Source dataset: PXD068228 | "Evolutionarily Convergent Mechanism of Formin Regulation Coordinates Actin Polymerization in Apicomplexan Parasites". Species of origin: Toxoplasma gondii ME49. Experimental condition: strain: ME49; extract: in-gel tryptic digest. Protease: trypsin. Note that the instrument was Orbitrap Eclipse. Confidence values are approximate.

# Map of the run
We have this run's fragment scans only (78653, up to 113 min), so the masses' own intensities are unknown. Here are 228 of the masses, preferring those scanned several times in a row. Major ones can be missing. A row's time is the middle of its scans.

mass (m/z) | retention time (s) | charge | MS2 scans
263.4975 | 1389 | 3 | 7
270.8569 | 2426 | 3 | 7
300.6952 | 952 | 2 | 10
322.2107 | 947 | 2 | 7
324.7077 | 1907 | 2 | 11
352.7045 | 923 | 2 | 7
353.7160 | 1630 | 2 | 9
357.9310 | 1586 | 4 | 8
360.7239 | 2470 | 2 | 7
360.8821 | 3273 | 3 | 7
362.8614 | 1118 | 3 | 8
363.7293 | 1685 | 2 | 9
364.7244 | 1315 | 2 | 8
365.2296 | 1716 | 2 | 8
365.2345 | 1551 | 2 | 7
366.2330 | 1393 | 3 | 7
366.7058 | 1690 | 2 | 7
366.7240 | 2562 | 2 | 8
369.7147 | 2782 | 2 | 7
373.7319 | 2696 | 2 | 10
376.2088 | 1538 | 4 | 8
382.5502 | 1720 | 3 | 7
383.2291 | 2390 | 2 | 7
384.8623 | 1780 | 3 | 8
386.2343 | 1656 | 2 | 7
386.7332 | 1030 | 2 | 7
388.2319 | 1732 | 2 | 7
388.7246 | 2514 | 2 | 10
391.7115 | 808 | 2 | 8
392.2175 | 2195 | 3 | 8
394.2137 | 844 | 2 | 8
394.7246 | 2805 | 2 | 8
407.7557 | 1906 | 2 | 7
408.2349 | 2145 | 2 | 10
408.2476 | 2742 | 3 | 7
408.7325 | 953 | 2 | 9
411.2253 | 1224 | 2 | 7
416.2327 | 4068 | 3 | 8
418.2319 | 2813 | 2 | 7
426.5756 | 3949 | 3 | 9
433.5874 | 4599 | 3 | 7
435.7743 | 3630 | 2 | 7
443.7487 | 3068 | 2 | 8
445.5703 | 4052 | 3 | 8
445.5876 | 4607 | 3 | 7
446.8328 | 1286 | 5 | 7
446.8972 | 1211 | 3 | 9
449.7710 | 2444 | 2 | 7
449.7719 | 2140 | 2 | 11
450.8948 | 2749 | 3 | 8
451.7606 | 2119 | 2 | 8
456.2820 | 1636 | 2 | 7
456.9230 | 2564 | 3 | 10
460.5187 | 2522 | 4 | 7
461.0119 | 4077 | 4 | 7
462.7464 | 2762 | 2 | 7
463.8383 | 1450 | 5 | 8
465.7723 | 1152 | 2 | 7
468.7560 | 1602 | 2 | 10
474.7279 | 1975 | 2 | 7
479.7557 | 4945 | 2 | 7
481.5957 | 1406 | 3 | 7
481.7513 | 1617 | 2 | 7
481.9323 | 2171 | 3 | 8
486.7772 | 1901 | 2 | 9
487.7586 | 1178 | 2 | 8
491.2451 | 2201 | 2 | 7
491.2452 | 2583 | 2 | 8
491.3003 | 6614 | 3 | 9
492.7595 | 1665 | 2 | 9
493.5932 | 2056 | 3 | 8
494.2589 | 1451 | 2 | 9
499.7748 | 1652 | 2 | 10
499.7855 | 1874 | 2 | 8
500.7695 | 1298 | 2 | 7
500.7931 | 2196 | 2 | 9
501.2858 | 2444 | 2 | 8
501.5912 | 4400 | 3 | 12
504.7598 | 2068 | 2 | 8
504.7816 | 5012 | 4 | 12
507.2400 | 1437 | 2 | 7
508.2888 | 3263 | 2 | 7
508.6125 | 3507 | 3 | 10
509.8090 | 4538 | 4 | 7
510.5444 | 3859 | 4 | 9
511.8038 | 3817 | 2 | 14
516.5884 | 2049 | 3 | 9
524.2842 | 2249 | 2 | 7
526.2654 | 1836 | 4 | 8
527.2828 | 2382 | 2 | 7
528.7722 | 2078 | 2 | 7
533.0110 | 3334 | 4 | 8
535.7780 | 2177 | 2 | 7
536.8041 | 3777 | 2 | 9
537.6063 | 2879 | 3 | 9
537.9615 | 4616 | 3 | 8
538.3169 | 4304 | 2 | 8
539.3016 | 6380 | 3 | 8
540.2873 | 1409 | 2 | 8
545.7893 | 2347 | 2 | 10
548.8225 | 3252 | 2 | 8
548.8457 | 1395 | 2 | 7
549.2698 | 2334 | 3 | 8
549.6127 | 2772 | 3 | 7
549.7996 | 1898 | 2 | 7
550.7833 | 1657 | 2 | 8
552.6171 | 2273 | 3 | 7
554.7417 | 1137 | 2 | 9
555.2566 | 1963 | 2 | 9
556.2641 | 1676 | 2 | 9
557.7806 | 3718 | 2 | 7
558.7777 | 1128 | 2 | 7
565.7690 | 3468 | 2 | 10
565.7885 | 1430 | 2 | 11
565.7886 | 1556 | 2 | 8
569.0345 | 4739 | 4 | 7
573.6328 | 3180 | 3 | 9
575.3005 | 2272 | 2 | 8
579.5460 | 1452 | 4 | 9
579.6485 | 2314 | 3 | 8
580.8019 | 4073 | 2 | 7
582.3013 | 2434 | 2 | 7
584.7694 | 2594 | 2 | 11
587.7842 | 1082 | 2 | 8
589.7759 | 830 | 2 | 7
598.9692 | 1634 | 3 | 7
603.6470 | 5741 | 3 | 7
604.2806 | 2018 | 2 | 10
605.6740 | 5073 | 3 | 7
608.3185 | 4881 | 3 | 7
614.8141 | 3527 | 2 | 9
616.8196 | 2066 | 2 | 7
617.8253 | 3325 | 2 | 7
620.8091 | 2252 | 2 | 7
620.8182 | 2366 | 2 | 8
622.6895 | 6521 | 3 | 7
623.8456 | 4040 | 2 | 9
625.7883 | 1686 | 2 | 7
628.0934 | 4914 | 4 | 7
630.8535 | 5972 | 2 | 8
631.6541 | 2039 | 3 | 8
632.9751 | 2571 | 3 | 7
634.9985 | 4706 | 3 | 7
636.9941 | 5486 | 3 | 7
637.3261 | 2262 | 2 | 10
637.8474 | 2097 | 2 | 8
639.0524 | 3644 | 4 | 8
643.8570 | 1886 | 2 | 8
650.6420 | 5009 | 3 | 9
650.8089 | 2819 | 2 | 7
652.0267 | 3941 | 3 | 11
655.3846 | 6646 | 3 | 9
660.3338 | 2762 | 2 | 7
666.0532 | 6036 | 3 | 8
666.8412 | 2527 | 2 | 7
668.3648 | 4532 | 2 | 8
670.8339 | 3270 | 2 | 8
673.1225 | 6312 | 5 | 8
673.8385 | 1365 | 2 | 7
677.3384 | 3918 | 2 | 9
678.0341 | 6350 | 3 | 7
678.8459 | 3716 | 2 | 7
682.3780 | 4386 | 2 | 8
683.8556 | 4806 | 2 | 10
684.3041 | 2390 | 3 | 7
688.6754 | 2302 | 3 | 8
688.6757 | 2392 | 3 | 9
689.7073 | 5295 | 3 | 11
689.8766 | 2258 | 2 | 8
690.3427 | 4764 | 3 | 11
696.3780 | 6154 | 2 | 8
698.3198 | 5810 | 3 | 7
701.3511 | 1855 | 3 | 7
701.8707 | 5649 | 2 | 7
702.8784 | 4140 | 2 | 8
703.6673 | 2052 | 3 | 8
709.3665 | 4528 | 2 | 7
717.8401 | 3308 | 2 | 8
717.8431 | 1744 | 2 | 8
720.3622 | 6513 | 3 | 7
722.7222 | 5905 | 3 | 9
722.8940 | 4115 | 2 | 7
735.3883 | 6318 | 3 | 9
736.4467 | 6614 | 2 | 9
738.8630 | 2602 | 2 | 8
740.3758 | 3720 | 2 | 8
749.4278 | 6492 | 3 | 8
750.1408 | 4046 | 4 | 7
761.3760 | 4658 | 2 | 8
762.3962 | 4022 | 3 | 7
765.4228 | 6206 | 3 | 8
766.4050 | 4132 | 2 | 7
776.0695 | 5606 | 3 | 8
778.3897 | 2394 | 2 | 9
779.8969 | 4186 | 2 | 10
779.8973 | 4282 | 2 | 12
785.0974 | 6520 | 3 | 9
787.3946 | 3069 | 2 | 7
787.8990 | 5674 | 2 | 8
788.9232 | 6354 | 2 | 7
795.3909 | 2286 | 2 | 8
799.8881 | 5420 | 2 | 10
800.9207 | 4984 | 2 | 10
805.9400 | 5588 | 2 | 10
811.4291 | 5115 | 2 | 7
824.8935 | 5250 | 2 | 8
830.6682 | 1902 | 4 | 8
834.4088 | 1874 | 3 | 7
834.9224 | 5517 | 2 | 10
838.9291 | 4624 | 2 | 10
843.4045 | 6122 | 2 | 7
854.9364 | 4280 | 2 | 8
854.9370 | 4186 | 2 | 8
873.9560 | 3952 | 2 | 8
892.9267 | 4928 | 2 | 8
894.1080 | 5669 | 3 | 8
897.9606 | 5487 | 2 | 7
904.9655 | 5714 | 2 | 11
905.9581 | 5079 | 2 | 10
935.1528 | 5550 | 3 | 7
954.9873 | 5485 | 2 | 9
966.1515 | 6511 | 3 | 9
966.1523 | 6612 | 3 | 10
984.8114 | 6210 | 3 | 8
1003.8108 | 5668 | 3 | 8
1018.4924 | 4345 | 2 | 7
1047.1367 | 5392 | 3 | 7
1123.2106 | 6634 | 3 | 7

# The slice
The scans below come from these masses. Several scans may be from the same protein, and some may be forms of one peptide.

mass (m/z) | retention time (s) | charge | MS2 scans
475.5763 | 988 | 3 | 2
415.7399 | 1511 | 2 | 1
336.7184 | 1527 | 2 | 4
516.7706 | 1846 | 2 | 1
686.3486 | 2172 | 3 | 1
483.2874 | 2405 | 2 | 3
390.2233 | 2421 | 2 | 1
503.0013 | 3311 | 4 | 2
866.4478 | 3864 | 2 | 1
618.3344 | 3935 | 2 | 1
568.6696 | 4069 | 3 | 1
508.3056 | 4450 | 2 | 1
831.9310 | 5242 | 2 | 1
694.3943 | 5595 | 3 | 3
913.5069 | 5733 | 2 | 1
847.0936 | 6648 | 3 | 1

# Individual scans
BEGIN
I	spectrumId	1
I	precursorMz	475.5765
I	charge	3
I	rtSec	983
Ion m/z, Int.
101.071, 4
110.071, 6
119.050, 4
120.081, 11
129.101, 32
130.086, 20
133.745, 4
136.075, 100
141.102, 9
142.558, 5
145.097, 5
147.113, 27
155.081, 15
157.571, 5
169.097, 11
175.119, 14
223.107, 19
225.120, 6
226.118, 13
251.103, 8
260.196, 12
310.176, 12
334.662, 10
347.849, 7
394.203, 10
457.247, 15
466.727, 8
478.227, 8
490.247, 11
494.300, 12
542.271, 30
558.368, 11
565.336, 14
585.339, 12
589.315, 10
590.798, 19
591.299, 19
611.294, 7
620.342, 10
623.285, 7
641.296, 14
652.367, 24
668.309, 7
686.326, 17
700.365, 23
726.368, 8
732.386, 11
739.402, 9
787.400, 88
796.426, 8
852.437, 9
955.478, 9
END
Peptide: RPSSGGSGSSASFIK
Match confidence: 0.99
From: Mitochondrial inner membrane translocase TIM44, putative (TGME49_227830, S8EXW3)
Assigned peaks: 120.081 is immonium F; 129.101 is y1-H2O; 130.086 is y1-NH3; 147.113 is y1; 260.196 is y2; 334.662 is b8-H2O^2; 490.247 is y11-H2O^2; 494.300 is y4; 542.271 is b6; 565.336 is y5; 611.294 is b7-H2O; 652.367 is y6; 668.309 is b8-H2O; 686.326 is b8; 739.402 is y7; 796.426 is y8
Likely interfering peptide: YSDKFYK (2+, m/z 475.73): 251.103 is b2; 310.176 is y2; 457.247 is y3; 585.339 is y4; 641.296 is b5; 700.365 is y5; 787.400 is y6

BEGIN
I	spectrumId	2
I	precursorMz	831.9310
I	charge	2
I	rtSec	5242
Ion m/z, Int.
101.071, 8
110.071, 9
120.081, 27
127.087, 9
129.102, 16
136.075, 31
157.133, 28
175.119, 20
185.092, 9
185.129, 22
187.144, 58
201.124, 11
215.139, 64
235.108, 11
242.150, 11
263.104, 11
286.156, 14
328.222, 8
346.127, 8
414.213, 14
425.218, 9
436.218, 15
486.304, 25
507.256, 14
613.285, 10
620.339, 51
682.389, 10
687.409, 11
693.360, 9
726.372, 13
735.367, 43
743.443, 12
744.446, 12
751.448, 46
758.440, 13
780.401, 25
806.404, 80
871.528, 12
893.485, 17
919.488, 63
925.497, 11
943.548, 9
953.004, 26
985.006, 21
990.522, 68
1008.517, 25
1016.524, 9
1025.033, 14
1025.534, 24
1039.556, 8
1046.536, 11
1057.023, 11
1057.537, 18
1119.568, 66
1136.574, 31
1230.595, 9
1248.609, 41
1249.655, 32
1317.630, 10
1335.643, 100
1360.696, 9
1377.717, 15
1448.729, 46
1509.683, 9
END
Peptide: TLLSEEALADLASSSR
Match confidence: 0.99
From: Cyclin N-terminal domain-containing protein (TGME49_243780, S8GF89)
Assigned peaks: 157.133 is int. AL-CO; 175.119 is y1; 185.129 is int. AL; 187.144 is a2; 201.124 is int. LS; 215.139 is b2; 328.222 is b3; 346.127 is int. SEE; 436.218 is y4; 507.256 is y5; 620.339 is y6; 726.372 is b7-H2O; 735.367 is y7; 806.404 is y8; 919.488 is y9; 990.522 is y10; 1119.568 is y11; 1230.595 is y12-H2O; 1248.609 is y12; 1317.630 is y13-H2O; 1335.643 is y13; 1448.729 is y14

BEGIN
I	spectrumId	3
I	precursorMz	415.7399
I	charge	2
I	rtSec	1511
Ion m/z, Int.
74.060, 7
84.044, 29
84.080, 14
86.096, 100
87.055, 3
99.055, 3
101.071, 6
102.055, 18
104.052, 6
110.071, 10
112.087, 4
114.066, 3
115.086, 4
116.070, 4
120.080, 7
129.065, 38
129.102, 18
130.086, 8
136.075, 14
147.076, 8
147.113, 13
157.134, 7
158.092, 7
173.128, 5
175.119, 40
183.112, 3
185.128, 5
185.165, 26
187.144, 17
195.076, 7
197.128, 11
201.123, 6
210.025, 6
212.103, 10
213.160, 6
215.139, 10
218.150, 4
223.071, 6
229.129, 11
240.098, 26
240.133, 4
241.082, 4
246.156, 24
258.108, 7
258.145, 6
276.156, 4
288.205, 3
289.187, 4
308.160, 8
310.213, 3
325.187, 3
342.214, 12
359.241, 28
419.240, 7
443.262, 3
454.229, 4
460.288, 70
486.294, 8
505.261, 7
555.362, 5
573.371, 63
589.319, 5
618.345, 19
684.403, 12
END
Peptide: EQLTLAR
Match confidence: 0.90
Assigned peaks: 74.060 is immonium T; 84.044 is immonium E-H2O; 86.096 is immonium L/I; 101.071 is immonium Q; 102.055 is a1; 112.087 is immonium R-NH3; 157.134 is int. LA-CO; 158.092 is y1-NH3; 175.119 is y1; 185.128 is int. LA; 187.144 is int. LT-CO; 197.128 is int. LT-H2O; 215.139 is int. LT; 229.129 is y2-NH3; 240.098 is b2-H2O; 241.082 is b2-NH3; 246.156 is y2; 258.108 is b2; 342.214 is y3-NH3; 359.241 is y3; 443.262 is y4-NH3; 454.229 is b4-H2O; 460.288 is y4; 555.362 is y5-H2O; 573.371 is y5; 684.403 is y6-NH3

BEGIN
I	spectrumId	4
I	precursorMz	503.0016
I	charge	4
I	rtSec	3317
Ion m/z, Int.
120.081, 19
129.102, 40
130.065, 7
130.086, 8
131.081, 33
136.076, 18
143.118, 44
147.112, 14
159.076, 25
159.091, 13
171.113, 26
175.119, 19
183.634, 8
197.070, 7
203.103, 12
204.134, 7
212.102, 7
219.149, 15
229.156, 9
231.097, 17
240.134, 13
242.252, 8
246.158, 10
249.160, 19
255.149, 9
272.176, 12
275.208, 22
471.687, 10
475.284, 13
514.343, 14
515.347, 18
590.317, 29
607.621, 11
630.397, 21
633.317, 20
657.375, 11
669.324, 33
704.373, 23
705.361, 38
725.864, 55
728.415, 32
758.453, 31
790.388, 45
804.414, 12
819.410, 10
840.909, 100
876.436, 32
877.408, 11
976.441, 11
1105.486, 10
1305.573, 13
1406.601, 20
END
Peptide: VASATEIFRDDVDDAEKK
Match confidence: 0.99
From: Mitochondrial inner membrane translocase TIM44, putative (TGME49_227830, S8EXW3)
Assigned peaks: 120.081 is immonium F; 129.102 is y1-H2O; 130.086 is y1-NH3; 131.081 is int. AS-CO; 143.118 is a2; 147.112 is y1; 159.076 is int. AS; 171.113 is b2; 203.103 is int. TE-CO; 231.097 is int. TE; 240.134 is b3-H2O; 275.208 is y2; 475.284 is y4; 590.317 is y5; 669.324 is y11^2; 725.864 is y12^2; 790.388 is y13^2; 804.414 is y7; 819.410 is b8; 840.909 is y14^2; 876.436 is y15^2

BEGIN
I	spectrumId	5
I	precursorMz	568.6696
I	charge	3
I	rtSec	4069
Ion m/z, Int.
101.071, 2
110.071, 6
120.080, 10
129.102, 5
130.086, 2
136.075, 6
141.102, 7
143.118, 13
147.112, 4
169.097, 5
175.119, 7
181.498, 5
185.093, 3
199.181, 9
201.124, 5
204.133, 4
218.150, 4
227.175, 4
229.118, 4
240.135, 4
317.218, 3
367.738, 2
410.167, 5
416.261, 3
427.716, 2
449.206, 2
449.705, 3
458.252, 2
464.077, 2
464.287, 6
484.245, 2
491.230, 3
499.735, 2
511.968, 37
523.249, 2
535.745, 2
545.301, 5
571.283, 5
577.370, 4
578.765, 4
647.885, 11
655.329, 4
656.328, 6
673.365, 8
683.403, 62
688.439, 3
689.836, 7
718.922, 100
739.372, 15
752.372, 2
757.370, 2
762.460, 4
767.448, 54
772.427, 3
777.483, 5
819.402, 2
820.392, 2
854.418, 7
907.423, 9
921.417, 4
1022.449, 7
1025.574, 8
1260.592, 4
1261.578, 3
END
Peptide: GLPAALRPGVVQELQR
Match confidence: 0.99
From: RING-type E3 ubiquitin transferase (TGME49_280490, A0A125YQ09)
Assigned peaks: 101.071 is immonium Q; 141.102 is int. PA-CO; 143.118 is a2; 169.097 is int. PA; 175.119 is y1; 240.135 is int. PAA; 416.261 is y3; 511.968 is y14^3; 545.301 is y4; 647.885 is y11^2; 656.328 is y5-NH3; 673.365 is y5; 683.403 is y12^2; 718.922 is y13^2; 767.448 is y14^2; 772.427 is y6; 1025.574 is y9

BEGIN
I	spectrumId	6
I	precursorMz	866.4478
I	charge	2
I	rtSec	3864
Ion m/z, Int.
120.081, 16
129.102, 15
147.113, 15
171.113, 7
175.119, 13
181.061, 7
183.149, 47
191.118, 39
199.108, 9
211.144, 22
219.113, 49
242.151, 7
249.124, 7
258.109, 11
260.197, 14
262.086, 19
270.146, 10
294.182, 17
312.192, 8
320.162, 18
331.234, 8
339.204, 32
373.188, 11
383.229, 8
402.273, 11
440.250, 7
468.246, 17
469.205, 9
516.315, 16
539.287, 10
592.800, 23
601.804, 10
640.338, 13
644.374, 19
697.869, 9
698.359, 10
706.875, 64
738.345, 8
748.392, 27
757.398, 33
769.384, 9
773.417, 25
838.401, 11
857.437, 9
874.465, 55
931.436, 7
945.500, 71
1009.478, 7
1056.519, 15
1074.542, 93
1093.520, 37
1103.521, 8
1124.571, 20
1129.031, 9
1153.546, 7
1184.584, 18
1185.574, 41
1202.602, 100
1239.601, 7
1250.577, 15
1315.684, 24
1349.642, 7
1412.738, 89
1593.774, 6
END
Peptide: AFTPIQEATEQNAALK
Match confidence: 0.99
From: Mitochondrial inner membrane translocase TIM44, putative (TGME49_227830, S8EXW3)
Assigned peaks: 120.081 is immonium F; 129.102 is y1-H2O; 147.113 is y1; 171.113 is int. TP-CO; 183.149 is int. PI-CO; 191.118 is a2; 199.108 is int. TP; 211.144 is int. PI; 219.113 is b2; 242.151 is int. IQ; 249.124 is int. FT; 258.109 is int. QE; 260.197 is y2; 294.182 is int. TPI-H2O; 312.192 is int. TPI; 320.162 is b3; 331.234 is y3; 339.204 is int. PIQ; 402.273 is y4; 440.250 is int. TPIQ; 468.246 is int. PIQE; 516.315 is y5; 539.287 is int. PIQEA; 592.800 is y11-H2O^2; 601.804 is y11^2; 644.374 is y6; 697.869 is y13-H2O^2; 698.359 is y13-NH3^2; 706.875 is y13^2; 748.392 is y14-H2O^2; 757.398 is y14^2; 769.384 is b7-H2O; 773.417 is y7; 874.465 is y8; 945.500 is y9; 1074.542 is y10; 1184.584 is y11-H2O; 1185.574 is y11-NH3; 1202.602 is y11; 1315.684 is y12; 1412.738 is y13

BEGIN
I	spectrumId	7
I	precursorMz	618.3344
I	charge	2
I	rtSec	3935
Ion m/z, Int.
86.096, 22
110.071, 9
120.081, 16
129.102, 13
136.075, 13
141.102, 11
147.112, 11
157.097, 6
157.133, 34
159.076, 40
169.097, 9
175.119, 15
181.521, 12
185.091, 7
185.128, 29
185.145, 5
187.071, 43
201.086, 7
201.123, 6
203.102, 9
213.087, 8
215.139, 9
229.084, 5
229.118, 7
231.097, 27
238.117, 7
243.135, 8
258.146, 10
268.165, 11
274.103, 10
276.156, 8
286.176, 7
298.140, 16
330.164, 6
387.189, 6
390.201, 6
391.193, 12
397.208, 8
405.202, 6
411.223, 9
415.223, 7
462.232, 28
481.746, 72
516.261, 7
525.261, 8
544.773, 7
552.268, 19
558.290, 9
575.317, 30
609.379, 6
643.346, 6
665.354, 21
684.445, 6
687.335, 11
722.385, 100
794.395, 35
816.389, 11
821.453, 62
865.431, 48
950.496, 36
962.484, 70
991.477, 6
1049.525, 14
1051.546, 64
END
Peptide: ALTEVFIASER
Match confidence: 0.99
From: RING-type E3 ubiquitin transferase (TGME49_280490, A0A125YQ09)
Assigned peaks: 86.096 is immonium L/I; 120.081 is immonium F; 157.133 is a2; 159.076 is int. AS; 175.119 is y1; 185.128 is b2; 201.123 is int. EV-CO; 203.102 is int. TE-CO; 213.087 is int. TE-H2O; 215.139 is int. LT; 229.118 is int. EV; 231.097 is int. TE; 268.165 is b3-H2O; 286.176 is b3; 330.164 is int. TEV; 391.193 is y3; 397.208 is b4-H2O; 415.223 is b4; 462.232 is y4; 558.290 is y5-NH3; 575.317 is y5; 643.346 is b6-H2O; 722.385 is y6; 821.453 is y7; 950.496 is y8; 1051.546 is y9
Likely interfering peptide: DASPAELFEEK (2+, m/z 618.29): 147.112 is y1; 187.071 is b2; 274.103 is b3; 276.156 is y2; 405.202 is y3; 552.268 is y4; 665.354 is y5; 794.395 is y6; 865.431 is y7; 962.484 is y8

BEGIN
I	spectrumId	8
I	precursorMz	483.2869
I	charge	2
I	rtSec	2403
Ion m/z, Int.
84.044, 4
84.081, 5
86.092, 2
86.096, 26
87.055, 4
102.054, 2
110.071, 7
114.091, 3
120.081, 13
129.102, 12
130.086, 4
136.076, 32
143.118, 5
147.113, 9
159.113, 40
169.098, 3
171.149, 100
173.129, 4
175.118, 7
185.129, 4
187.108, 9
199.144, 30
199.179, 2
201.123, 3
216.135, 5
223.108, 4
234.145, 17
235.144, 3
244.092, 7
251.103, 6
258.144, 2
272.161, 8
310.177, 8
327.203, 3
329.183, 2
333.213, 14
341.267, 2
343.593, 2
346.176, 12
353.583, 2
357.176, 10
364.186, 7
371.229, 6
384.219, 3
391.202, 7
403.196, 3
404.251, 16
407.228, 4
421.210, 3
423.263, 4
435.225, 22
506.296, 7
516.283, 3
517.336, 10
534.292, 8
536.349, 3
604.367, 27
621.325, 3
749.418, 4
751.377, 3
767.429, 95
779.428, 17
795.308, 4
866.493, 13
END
Peptide: VVYSIAVSK
Match confidence: 0.99
From: Mitochondrial inner membrane translocase TIM44, putative (TGME49_227830, S8EXW3)
Assigned peaks: 84.081 is immonium K-NH3; 86.096 is immonium L/I; 129.102 is y1-H2O; 130.086 is y1-NH3; 136.076 is immonium Y; 147.113 is y1; 159.113 is int. VS-CO; 169.098 is int. VS-H2O; 171.149 is a2; 173.129 is int. SI-CO; 185.129 is int. IA; 187.108 is int. VS; 199.144 is b2; 201.123 is int. SI; 216.135 is y2-H2O; 223.108 is int. YS-CO; 234.145 is y2; 251.103 is int. YS; 258.144 is int. AVS; 272.161 is int. SIA; 333.213 is y3; 346.176 is int. YSI-H2O; 364.186 is int. YSI; 371.229 is int. SIAV; 384.219 is y7^2; 404.251 is y4; 435.225 is int. YSIA; 517.336 is y5; 604.367 is y6; 749.418 is y7-H2O; 767.429 is y7; 866.493 is y8

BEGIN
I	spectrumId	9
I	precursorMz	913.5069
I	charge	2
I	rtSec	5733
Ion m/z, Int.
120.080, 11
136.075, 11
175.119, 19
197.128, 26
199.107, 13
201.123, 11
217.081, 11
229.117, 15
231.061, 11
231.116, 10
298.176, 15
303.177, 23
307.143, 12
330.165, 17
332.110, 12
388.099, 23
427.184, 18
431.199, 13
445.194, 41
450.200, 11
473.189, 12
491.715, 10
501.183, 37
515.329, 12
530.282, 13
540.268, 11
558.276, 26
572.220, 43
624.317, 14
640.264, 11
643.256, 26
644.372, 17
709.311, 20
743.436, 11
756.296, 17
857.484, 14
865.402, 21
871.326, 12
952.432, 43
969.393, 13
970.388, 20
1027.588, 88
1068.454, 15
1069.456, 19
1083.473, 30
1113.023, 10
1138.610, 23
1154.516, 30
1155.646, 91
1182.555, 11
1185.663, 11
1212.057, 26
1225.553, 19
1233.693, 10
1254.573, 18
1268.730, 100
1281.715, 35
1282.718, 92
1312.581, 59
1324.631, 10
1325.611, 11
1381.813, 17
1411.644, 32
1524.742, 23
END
Peptide: LDSEILQLGNVELVGAR
Match confidence: 0.99
From: Mitochondrial inner membrane translocase TIM44, putative (TGME49_227830, S8EXW3)
Assigned peaks: 175.119 is y1; 201.123 is a2; 229.117 is b2; 303.177 is y3; 330.165 is int. SEI; 332.110 is int. DSE; 427.184 is b4-H2O; 445.194 is b4; 515.329 is y5; 530.282 is a5; 540.268 is b5-H2O; 558.276 is b5; 644.372 is y6; 743.436 is y7; 857.484 is y8; 1027.588 is y10; 1138.610 is y11-NH3; 1155.646 is y11; 1268.730 is y12; 1381.813 is y13

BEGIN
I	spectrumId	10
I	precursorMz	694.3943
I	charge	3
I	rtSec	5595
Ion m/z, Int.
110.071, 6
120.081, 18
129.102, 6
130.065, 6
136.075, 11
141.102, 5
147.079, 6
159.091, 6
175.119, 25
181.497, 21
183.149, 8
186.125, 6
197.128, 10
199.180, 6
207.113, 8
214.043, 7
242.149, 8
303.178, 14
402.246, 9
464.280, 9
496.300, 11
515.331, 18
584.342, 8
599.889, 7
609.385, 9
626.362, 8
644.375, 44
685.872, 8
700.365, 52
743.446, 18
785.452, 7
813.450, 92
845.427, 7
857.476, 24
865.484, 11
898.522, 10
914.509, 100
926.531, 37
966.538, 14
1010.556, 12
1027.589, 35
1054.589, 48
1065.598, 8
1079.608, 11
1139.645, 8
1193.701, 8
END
Against scan 9, this peptide measures about 255.16 Da heavier. Recurring here: scan 9's y1, y3, y5, y6, y7 and y10. Moved by the same mass: scan 9's b4 to 700.365 (b6 here), b5 to 813.450 (b7 here).
Peptide: VRLDSEILQLGNVELVGAR
Match confidence: 0.99
From: Mitochondrial inner membrane translocase TIM44, putative (TGME49_227830, S8EXW3)
Assigned peaks: 120.081 is b2-NH3^2; 175.119 is y1; 242.149 is int. LQ; 303.178 is y3; 402.246 is y4; 515.331 is y5; 584.342 is b10^2; 626.362 is y6-H2O; 644.375 is y6; 700.365 is b6; 743.446 is y7; 785.452 is a7; 813.450 is b7; 914.509 is y9; 926.531 is b8; 1010.556 is y10-NH3; 1027.589 is y10; 1054.589 is b9

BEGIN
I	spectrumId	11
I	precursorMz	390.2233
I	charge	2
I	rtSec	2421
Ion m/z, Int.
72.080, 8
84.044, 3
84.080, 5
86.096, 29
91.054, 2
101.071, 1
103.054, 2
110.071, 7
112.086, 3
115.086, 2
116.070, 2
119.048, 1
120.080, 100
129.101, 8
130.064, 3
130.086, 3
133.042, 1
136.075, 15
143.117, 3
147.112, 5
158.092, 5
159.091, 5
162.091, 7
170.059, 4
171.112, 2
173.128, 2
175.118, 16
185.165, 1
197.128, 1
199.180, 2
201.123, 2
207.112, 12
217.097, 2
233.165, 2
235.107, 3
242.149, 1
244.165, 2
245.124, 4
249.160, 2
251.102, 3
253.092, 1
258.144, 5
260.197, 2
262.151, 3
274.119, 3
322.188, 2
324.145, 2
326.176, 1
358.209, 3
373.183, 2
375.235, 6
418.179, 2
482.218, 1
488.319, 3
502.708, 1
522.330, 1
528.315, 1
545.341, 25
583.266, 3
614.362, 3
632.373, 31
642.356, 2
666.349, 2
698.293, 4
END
Peptide: FSGLLSR
Match confidence: 0.98
From: Cyclin N-terminal domain-containing protein (TGME49_243780, S8GF89)
Assigned peaks: 86.096 is immonium L/I; 112.086 is immonium R-NH3; 120.080 is immonium F; 143.117 is int. GL-CO; 158.092 is y1-NH3; 171.112 is int. GL; 173.128 is int. LS-CO; 175.118 is y1; 201.123 is int. LS; 207.112 is a2; 217.097 is b2-H2O; 235.107 is b2; 245.124 is y2-NH3; 258.144 is int. SGL; 262.151 is y2; 274.119 is b3-H2O; 358.209 is y3-NH3; 375.235 is y3; 488.319 is y4; 528.315 is y5-NH3; 545.341 is y5; 614.362 is y6-H2O; 632.373 is y6

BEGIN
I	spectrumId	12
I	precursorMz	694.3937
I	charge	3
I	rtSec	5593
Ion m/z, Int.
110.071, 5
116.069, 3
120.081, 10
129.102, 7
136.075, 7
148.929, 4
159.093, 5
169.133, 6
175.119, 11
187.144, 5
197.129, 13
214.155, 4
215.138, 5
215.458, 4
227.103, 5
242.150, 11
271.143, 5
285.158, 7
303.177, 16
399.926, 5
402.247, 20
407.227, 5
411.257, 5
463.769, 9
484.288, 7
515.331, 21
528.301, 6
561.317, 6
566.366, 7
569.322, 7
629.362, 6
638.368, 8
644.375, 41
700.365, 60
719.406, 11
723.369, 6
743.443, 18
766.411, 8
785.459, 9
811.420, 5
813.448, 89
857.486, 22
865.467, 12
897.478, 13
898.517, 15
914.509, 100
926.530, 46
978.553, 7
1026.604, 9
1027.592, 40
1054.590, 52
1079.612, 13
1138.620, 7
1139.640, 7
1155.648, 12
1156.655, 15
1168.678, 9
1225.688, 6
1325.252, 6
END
The same precursor as scan 10 and at about the same time. Shared peaks include scan 10's y1, y3, y4, y5, y6, y7, y9 and y10.
Peptide: VRLDSEILQLGNVELVGAR
Match confidence: 0.99
From: Mitochondrial inner membrane translocase TIM44, putative (TGME49_227830, S8EXW3)
Assigned peaks: 120.081 is b2-NH3^2; 175.119 is y1; 214.155 is int. LQ-CO; 242.150 is int. LQ; 271.143 is int. GNV; 285.158 is int. LGN; 303.177 is y3; 402.247 is y4; 407.227 is b7^2; 463.769 is b8^2; 484.288 is b4; 515.331 is y5; 569.322 is y11-H2O^2; 644.375 is y6; 700.365 is b6; 719.406 is b13^2; 743.443 is y7; 785.459 is a7; 813.448 is b7; 857.486 is y8; 897.478 is y9-NH3; 914.509 is y9; 926.530 is b8; 1027.592 is y10; 1054.590 is b9; 1138.620 is y11-NH3; 1155.648 is y11; 1156.655 is y11 M+1

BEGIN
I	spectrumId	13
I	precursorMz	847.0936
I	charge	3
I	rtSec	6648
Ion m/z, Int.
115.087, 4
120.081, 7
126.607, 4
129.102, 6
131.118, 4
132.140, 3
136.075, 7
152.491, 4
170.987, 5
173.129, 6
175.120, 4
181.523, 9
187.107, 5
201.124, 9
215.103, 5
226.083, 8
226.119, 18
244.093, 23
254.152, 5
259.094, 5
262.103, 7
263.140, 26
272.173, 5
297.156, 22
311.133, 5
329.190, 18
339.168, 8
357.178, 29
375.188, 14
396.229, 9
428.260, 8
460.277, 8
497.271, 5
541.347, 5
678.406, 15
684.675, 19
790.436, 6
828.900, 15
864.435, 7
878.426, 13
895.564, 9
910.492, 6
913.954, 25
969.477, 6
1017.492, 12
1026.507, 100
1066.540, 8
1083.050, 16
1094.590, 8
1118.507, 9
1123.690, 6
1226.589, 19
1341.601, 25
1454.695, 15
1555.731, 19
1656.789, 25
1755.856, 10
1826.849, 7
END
Peptide: SSSILPQAVTTLDC[Carbamidomethyl]C[Carbamidomethyl]LDHLVGPR
Match confidence: 0.99
From: RING-type E3 ubiquitin transferase (TGME49_280490, A0A125YQ09)
Assigned peaks: 173.129 is int. SI-CO; 175.120 is y1; 201.124 is int. SI; 226.119 is int. PQ; 244.093 is b3-H2O; 254.152 is int. VGP; 262.103 is b3; 272.173 is y2; 297.156 is int. PQA; 329.190 is y3; 357.178 is b4-H2O; 375.188 is b4; 428.260 is y4; 497.271 is int. PQAVT; 541.347 is y5; 678.406 is y6; 828.900 is y14^2; 878.426 is y15^2; 913.954 is y16^2; 969.477 is y17-NH3^2; 1017.492 is y18-H2O^2; 1026.507 is y18^2; 1066.540 is y9; 1083.050 is y19^2; 1226.589 is y10; 1341.601 is y11; 1454.695 is y12; 1555.731 is y13; 1656.789 is y14; 1755.856 is y15

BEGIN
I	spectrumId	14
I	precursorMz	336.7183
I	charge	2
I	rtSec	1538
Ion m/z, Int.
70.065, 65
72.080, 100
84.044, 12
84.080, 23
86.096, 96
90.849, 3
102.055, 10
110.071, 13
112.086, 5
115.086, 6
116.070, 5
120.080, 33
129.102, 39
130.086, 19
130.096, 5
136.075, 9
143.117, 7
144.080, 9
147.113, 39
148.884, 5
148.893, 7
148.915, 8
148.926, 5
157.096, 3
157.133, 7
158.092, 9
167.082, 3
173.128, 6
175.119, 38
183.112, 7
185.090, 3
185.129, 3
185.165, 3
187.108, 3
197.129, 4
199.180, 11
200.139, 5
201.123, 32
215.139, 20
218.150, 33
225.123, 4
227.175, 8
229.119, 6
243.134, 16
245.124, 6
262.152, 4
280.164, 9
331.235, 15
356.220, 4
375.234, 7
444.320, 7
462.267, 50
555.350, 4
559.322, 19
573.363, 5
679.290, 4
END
Peptide: unidentified

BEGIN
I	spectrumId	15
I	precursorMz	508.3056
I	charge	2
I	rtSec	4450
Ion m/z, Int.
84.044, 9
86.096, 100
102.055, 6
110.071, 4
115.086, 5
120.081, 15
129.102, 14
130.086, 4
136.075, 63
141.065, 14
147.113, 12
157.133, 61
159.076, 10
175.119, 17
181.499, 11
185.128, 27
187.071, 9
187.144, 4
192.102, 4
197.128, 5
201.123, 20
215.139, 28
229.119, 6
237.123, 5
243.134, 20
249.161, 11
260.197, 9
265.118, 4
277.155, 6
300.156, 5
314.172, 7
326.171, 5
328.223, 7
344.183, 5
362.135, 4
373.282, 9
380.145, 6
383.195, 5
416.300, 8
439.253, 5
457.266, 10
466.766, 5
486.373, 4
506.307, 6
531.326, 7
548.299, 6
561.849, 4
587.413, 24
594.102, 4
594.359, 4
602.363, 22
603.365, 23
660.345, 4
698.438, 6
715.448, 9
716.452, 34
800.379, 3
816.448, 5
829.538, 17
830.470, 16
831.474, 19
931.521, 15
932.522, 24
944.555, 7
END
Peptide: ADLETILIK
Match confidence: 0.99
From: RING-type E3 ubiquitin transferase (TGME49_280490, A0A125YQ09)
Assigned peaks: 84.044 is immonium E-H2O; 86.096 is immonium L/I; 102.055 is immonium E; 129.102 is y1-H2O; 130.086 is y1-NH3; 147.113 is y1; 159.076 is a2; 187.071 is b2; 260.197 is y2; 300.156 is b3; 326.171 is int. LET-H2O; 328.223 is int. TIL; 344.183 is int. LET; 373.282 is y3; 457.266 is int. LETI; 587.413 is y5; 698.438 is y6-H2O; 716.452 is y6; 829.538 is y7; 944.555 is y8
Likely interfering peptide: ALELYTDIADIKR (3+, m/z 507.62): 175.119 is y1; 185.128 is b2; 314.172 is b3; 416.300 is y3; 531.326 is y4; 602.363 is y5; 715.448 is y6; 830.470 is y7; 931.521 is y8

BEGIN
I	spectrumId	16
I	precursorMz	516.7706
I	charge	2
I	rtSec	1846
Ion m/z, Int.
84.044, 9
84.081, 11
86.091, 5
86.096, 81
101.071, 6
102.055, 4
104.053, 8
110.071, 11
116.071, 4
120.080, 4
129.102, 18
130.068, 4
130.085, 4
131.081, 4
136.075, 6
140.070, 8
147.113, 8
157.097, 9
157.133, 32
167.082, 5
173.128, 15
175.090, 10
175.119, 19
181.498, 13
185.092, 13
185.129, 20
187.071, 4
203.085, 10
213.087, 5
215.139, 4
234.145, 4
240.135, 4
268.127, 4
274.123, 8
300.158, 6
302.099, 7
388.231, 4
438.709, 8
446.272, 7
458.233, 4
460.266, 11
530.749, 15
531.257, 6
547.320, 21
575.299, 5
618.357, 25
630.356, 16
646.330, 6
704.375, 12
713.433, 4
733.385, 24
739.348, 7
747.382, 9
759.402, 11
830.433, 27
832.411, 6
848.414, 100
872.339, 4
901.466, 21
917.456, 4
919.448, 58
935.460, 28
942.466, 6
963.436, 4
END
Peptide: IADDATSALR
Match confidence: 0.99
From: Cyclin N-terminal domain-containing protein (TGME49_243780, S8GF89)
Assigned peaks: 86.096 is immonium L/I; 157.133 is a2; 175.119 is y1; 185.129 is b2; 187.071 is int. AD; 300.158 is b3; 302.099 is int. ADD; 446.272 is y4; 547.320 is y5; 618.357 is y6; 733.385 is y7; 848.414 is y8; 919.448 is y9
Likely interfering peptide: MAAELEAAAR (2+, m/z 516.76): 203.085 is b2; 274.123 is b3; 388.231 is y4; 630.356 is y6; 759.402 is y7; 830.433 is y8

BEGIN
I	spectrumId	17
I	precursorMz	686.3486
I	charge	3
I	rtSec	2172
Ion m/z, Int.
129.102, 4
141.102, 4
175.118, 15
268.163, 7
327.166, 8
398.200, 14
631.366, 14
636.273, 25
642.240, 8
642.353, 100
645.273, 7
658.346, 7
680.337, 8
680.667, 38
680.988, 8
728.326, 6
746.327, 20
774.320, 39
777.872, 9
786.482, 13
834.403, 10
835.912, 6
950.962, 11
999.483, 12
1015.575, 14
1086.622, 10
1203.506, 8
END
Peptide: RTEEEEPREDALVLSQR
Match confidence: 0.99
From: Mitochondrial inner membrane translocase TIM44, putative (TGME49_227830, S8EXW3)
Assigned peaks: 175.118 is y1; 636.273 is b10^2; 642.353 is y11^2; 645.273 is b5; 680.337 is precursor-H2O^3; 680.667 is precursor-NH3^3; 728.326 is b12^2; 746.327 is a6; 774.320 is b6; 777.872 is b13^2; 786.482 is y7; 834.403 is b14^2; 835.912 is y14^2; 950.962 is y16^2

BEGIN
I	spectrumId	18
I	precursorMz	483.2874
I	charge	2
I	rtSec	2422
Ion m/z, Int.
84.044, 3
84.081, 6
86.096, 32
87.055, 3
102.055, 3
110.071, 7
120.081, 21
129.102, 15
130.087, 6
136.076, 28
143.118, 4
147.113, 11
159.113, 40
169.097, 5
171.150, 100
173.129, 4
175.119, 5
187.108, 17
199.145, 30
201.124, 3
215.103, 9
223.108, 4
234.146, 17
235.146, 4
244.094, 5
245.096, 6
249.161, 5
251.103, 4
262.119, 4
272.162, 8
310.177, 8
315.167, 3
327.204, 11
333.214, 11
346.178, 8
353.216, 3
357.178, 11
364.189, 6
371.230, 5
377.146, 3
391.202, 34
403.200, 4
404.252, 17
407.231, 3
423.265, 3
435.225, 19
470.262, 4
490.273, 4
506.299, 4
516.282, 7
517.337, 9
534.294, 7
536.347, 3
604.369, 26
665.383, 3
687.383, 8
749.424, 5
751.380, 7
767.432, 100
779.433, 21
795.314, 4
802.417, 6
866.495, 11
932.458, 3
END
The same precursor as scan 8 and at about the same time. The peaks in common include that scan's y1, y2, y3, y4, y5, y6, y7 and y8.
Peptide: VVYSIAVSK
Match confidence: 0.99
From: Mitochondrial inner membrane translocase TIM44, putative (TGME49_227830, S8EXW3)
Assigned peaks: 84.081 is immonium K-NH3; 86.096 is immonium L/I; 129.102 is y1-H2O; 130.087 is y1-NH3; 136.076 is immonium Y; 147.113 is y1; 159.113 is int. VS-CO; 169.097 is int. VS-H2O; 171.150 is a2; 173.129 is int. SI-CO; 187.108 is int. VS; 199.145 is b2; 201.124 is int. SI; 223.108 is int. YS-CO; 234.146 is y2; 251.103 is int. YS; 272.162 is int. SIA; 333.214 is y3; 346.178 is int. YSI-H2O; 364.189 is int. YSI; 371.230 is int. SIAV; 404.252 is y4; 435.225 is int. YSIA; 517.337 is y5; 604.369 is y6; 749.424 is y7-H2O; 767.432 is y7; 866.495 is y8

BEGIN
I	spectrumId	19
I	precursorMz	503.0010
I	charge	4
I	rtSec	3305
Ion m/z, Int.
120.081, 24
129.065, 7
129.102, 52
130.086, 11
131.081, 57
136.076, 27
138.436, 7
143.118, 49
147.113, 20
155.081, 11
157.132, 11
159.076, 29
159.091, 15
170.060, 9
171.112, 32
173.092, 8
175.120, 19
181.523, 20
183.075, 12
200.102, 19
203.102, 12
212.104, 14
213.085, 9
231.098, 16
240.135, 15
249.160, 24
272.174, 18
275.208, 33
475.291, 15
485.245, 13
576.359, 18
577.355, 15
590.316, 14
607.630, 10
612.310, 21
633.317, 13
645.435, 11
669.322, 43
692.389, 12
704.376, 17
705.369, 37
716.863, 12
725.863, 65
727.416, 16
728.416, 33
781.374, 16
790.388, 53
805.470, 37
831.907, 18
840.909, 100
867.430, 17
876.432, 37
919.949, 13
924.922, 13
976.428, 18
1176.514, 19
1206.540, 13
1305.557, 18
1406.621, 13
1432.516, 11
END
The same precursor as scan 4 and at about the same time. Recurring here: scan 4's y2, y4, y5, y11^2, y12^2, y13^2, y14^2 and y15^2.
Peptide: VASATEIFRDDVDDAEKK
Match confidence: 0.99
From: Mitochondrial inner membrane translocase TIM44, putative (TGME49_227830, S8EXW3)
Assigned peaks: 120.081 is immonium F; 129.102 is y1-H2O; 130.086 is y1-NH3; 131.081 is int. AS-CO; 143.118 is a2; 147.113 is y1; 155.081 is int. AT-H2O; 159.076 is int. AS; 171.112 is b2; 173.092 is int. AT; 203.102 is int. TE-CO; 231.098 is int. TE; 240.135 is b3-H2O; 275.208 is y2; 475.291 is y4; 590.316 is y5; 669.322 is y11^2; 716.863 is y12-H2O^2; 725.863 is y12^2; 781.374 is y13-H2O^2; 790.388 is y13^2; 831.907 is y14-H2O^2; 840.909 is y14^2; 867.430 is y15-H2O^2; 876.432 is y15^2; 919.949 is y16^2

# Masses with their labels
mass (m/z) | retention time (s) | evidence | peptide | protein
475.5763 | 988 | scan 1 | RPSSGGSGSSASFIK | Mitochondrial inner membrane translocase TIM44, putative (S8EXW3)
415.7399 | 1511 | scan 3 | EQLTLAR | -
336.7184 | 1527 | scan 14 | unknown | -
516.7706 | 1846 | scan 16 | IADDATSALR | Cyclin N-terminal domain-containing protein (S8GF89)
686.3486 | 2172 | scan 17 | RTEEEEPREDALVLSQR | Mitochondrial inner membrane translocase TIM44, putative (S8EXW3)
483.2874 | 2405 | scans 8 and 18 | VVYSIAVSK | Mitochondrial inner membrane translocase TIM44, putative (S8EXW3)
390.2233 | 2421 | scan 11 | FSGLLSR | Cyclin N-terminal domain-containing protein (S8GF89)
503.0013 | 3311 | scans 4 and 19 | VASATEIFRDDVDDAEKK | Mitochondrial inner membrane translocase TIM44, putative (S8EXW3)
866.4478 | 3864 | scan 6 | AFTPIQEATEQNAALK | Mitochondrial inner membrane translocase TIM44, putative (S8EXW3)
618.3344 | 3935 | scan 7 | ALTEVFIASER | RING-type E3 ubiquitin transferase (A0A125YQ09)
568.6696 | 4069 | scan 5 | GLPAALRPGVVQELQR | RING-type E3 ubiquitin transferase (A0A125YQ09)
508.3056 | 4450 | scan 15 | ADLETILIK | RING-type E3 ubiquitin transferase (A0A125YQ09)
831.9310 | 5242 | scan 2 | TLLSEEALADLASSSR | Cyclin N-terminal domain-containing protein (S8GF89)
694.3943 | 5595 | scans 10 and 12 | VRLDSEILQLGNVELVGAR | Mitochondrial inner membrane translocase TIM44, putative (S8EXW3)
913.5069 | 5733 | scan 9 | LDSEILQLGNVELVGAR | Mitochondrial inner membrane translocase TIM44, putative (S8EXW3)
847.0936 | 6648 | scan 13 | SSSILPQAVTTLDC[Carbamidomethyl]C[Carbamidomethyl]LDHLVGPR | RING-type E3 ubiquitin transferase (A0A125YQ09)

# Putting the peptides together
- Scans 1, 4, 6, 8, 9, 10, 12, 17, 18 and 19: 7 peptides of Mitochondrial inner membrane translocase TIM44, putative (TGME49_227830, S8EXW3). These scans cover residues 175-189, 268-283, 303-320, 376-392, 493-511 and 563-571 of its 598 residues.
- Scans 2, 11 and 16: 3 peptides of Cyclin N-terminal domain-containing protein (TGME49_243780, S8GF89). These scans cover residues 205-221 and 418-433 of its 845 residues.
- Scans 5, 7, 13 and 15: 4 peptides of RING-type E3 ubiquitin transferase (TGME49_280490, A0A125YQ09). These scans cover residues 69-77, 109-124, 710-720 and 891-913 of its 1089 residues.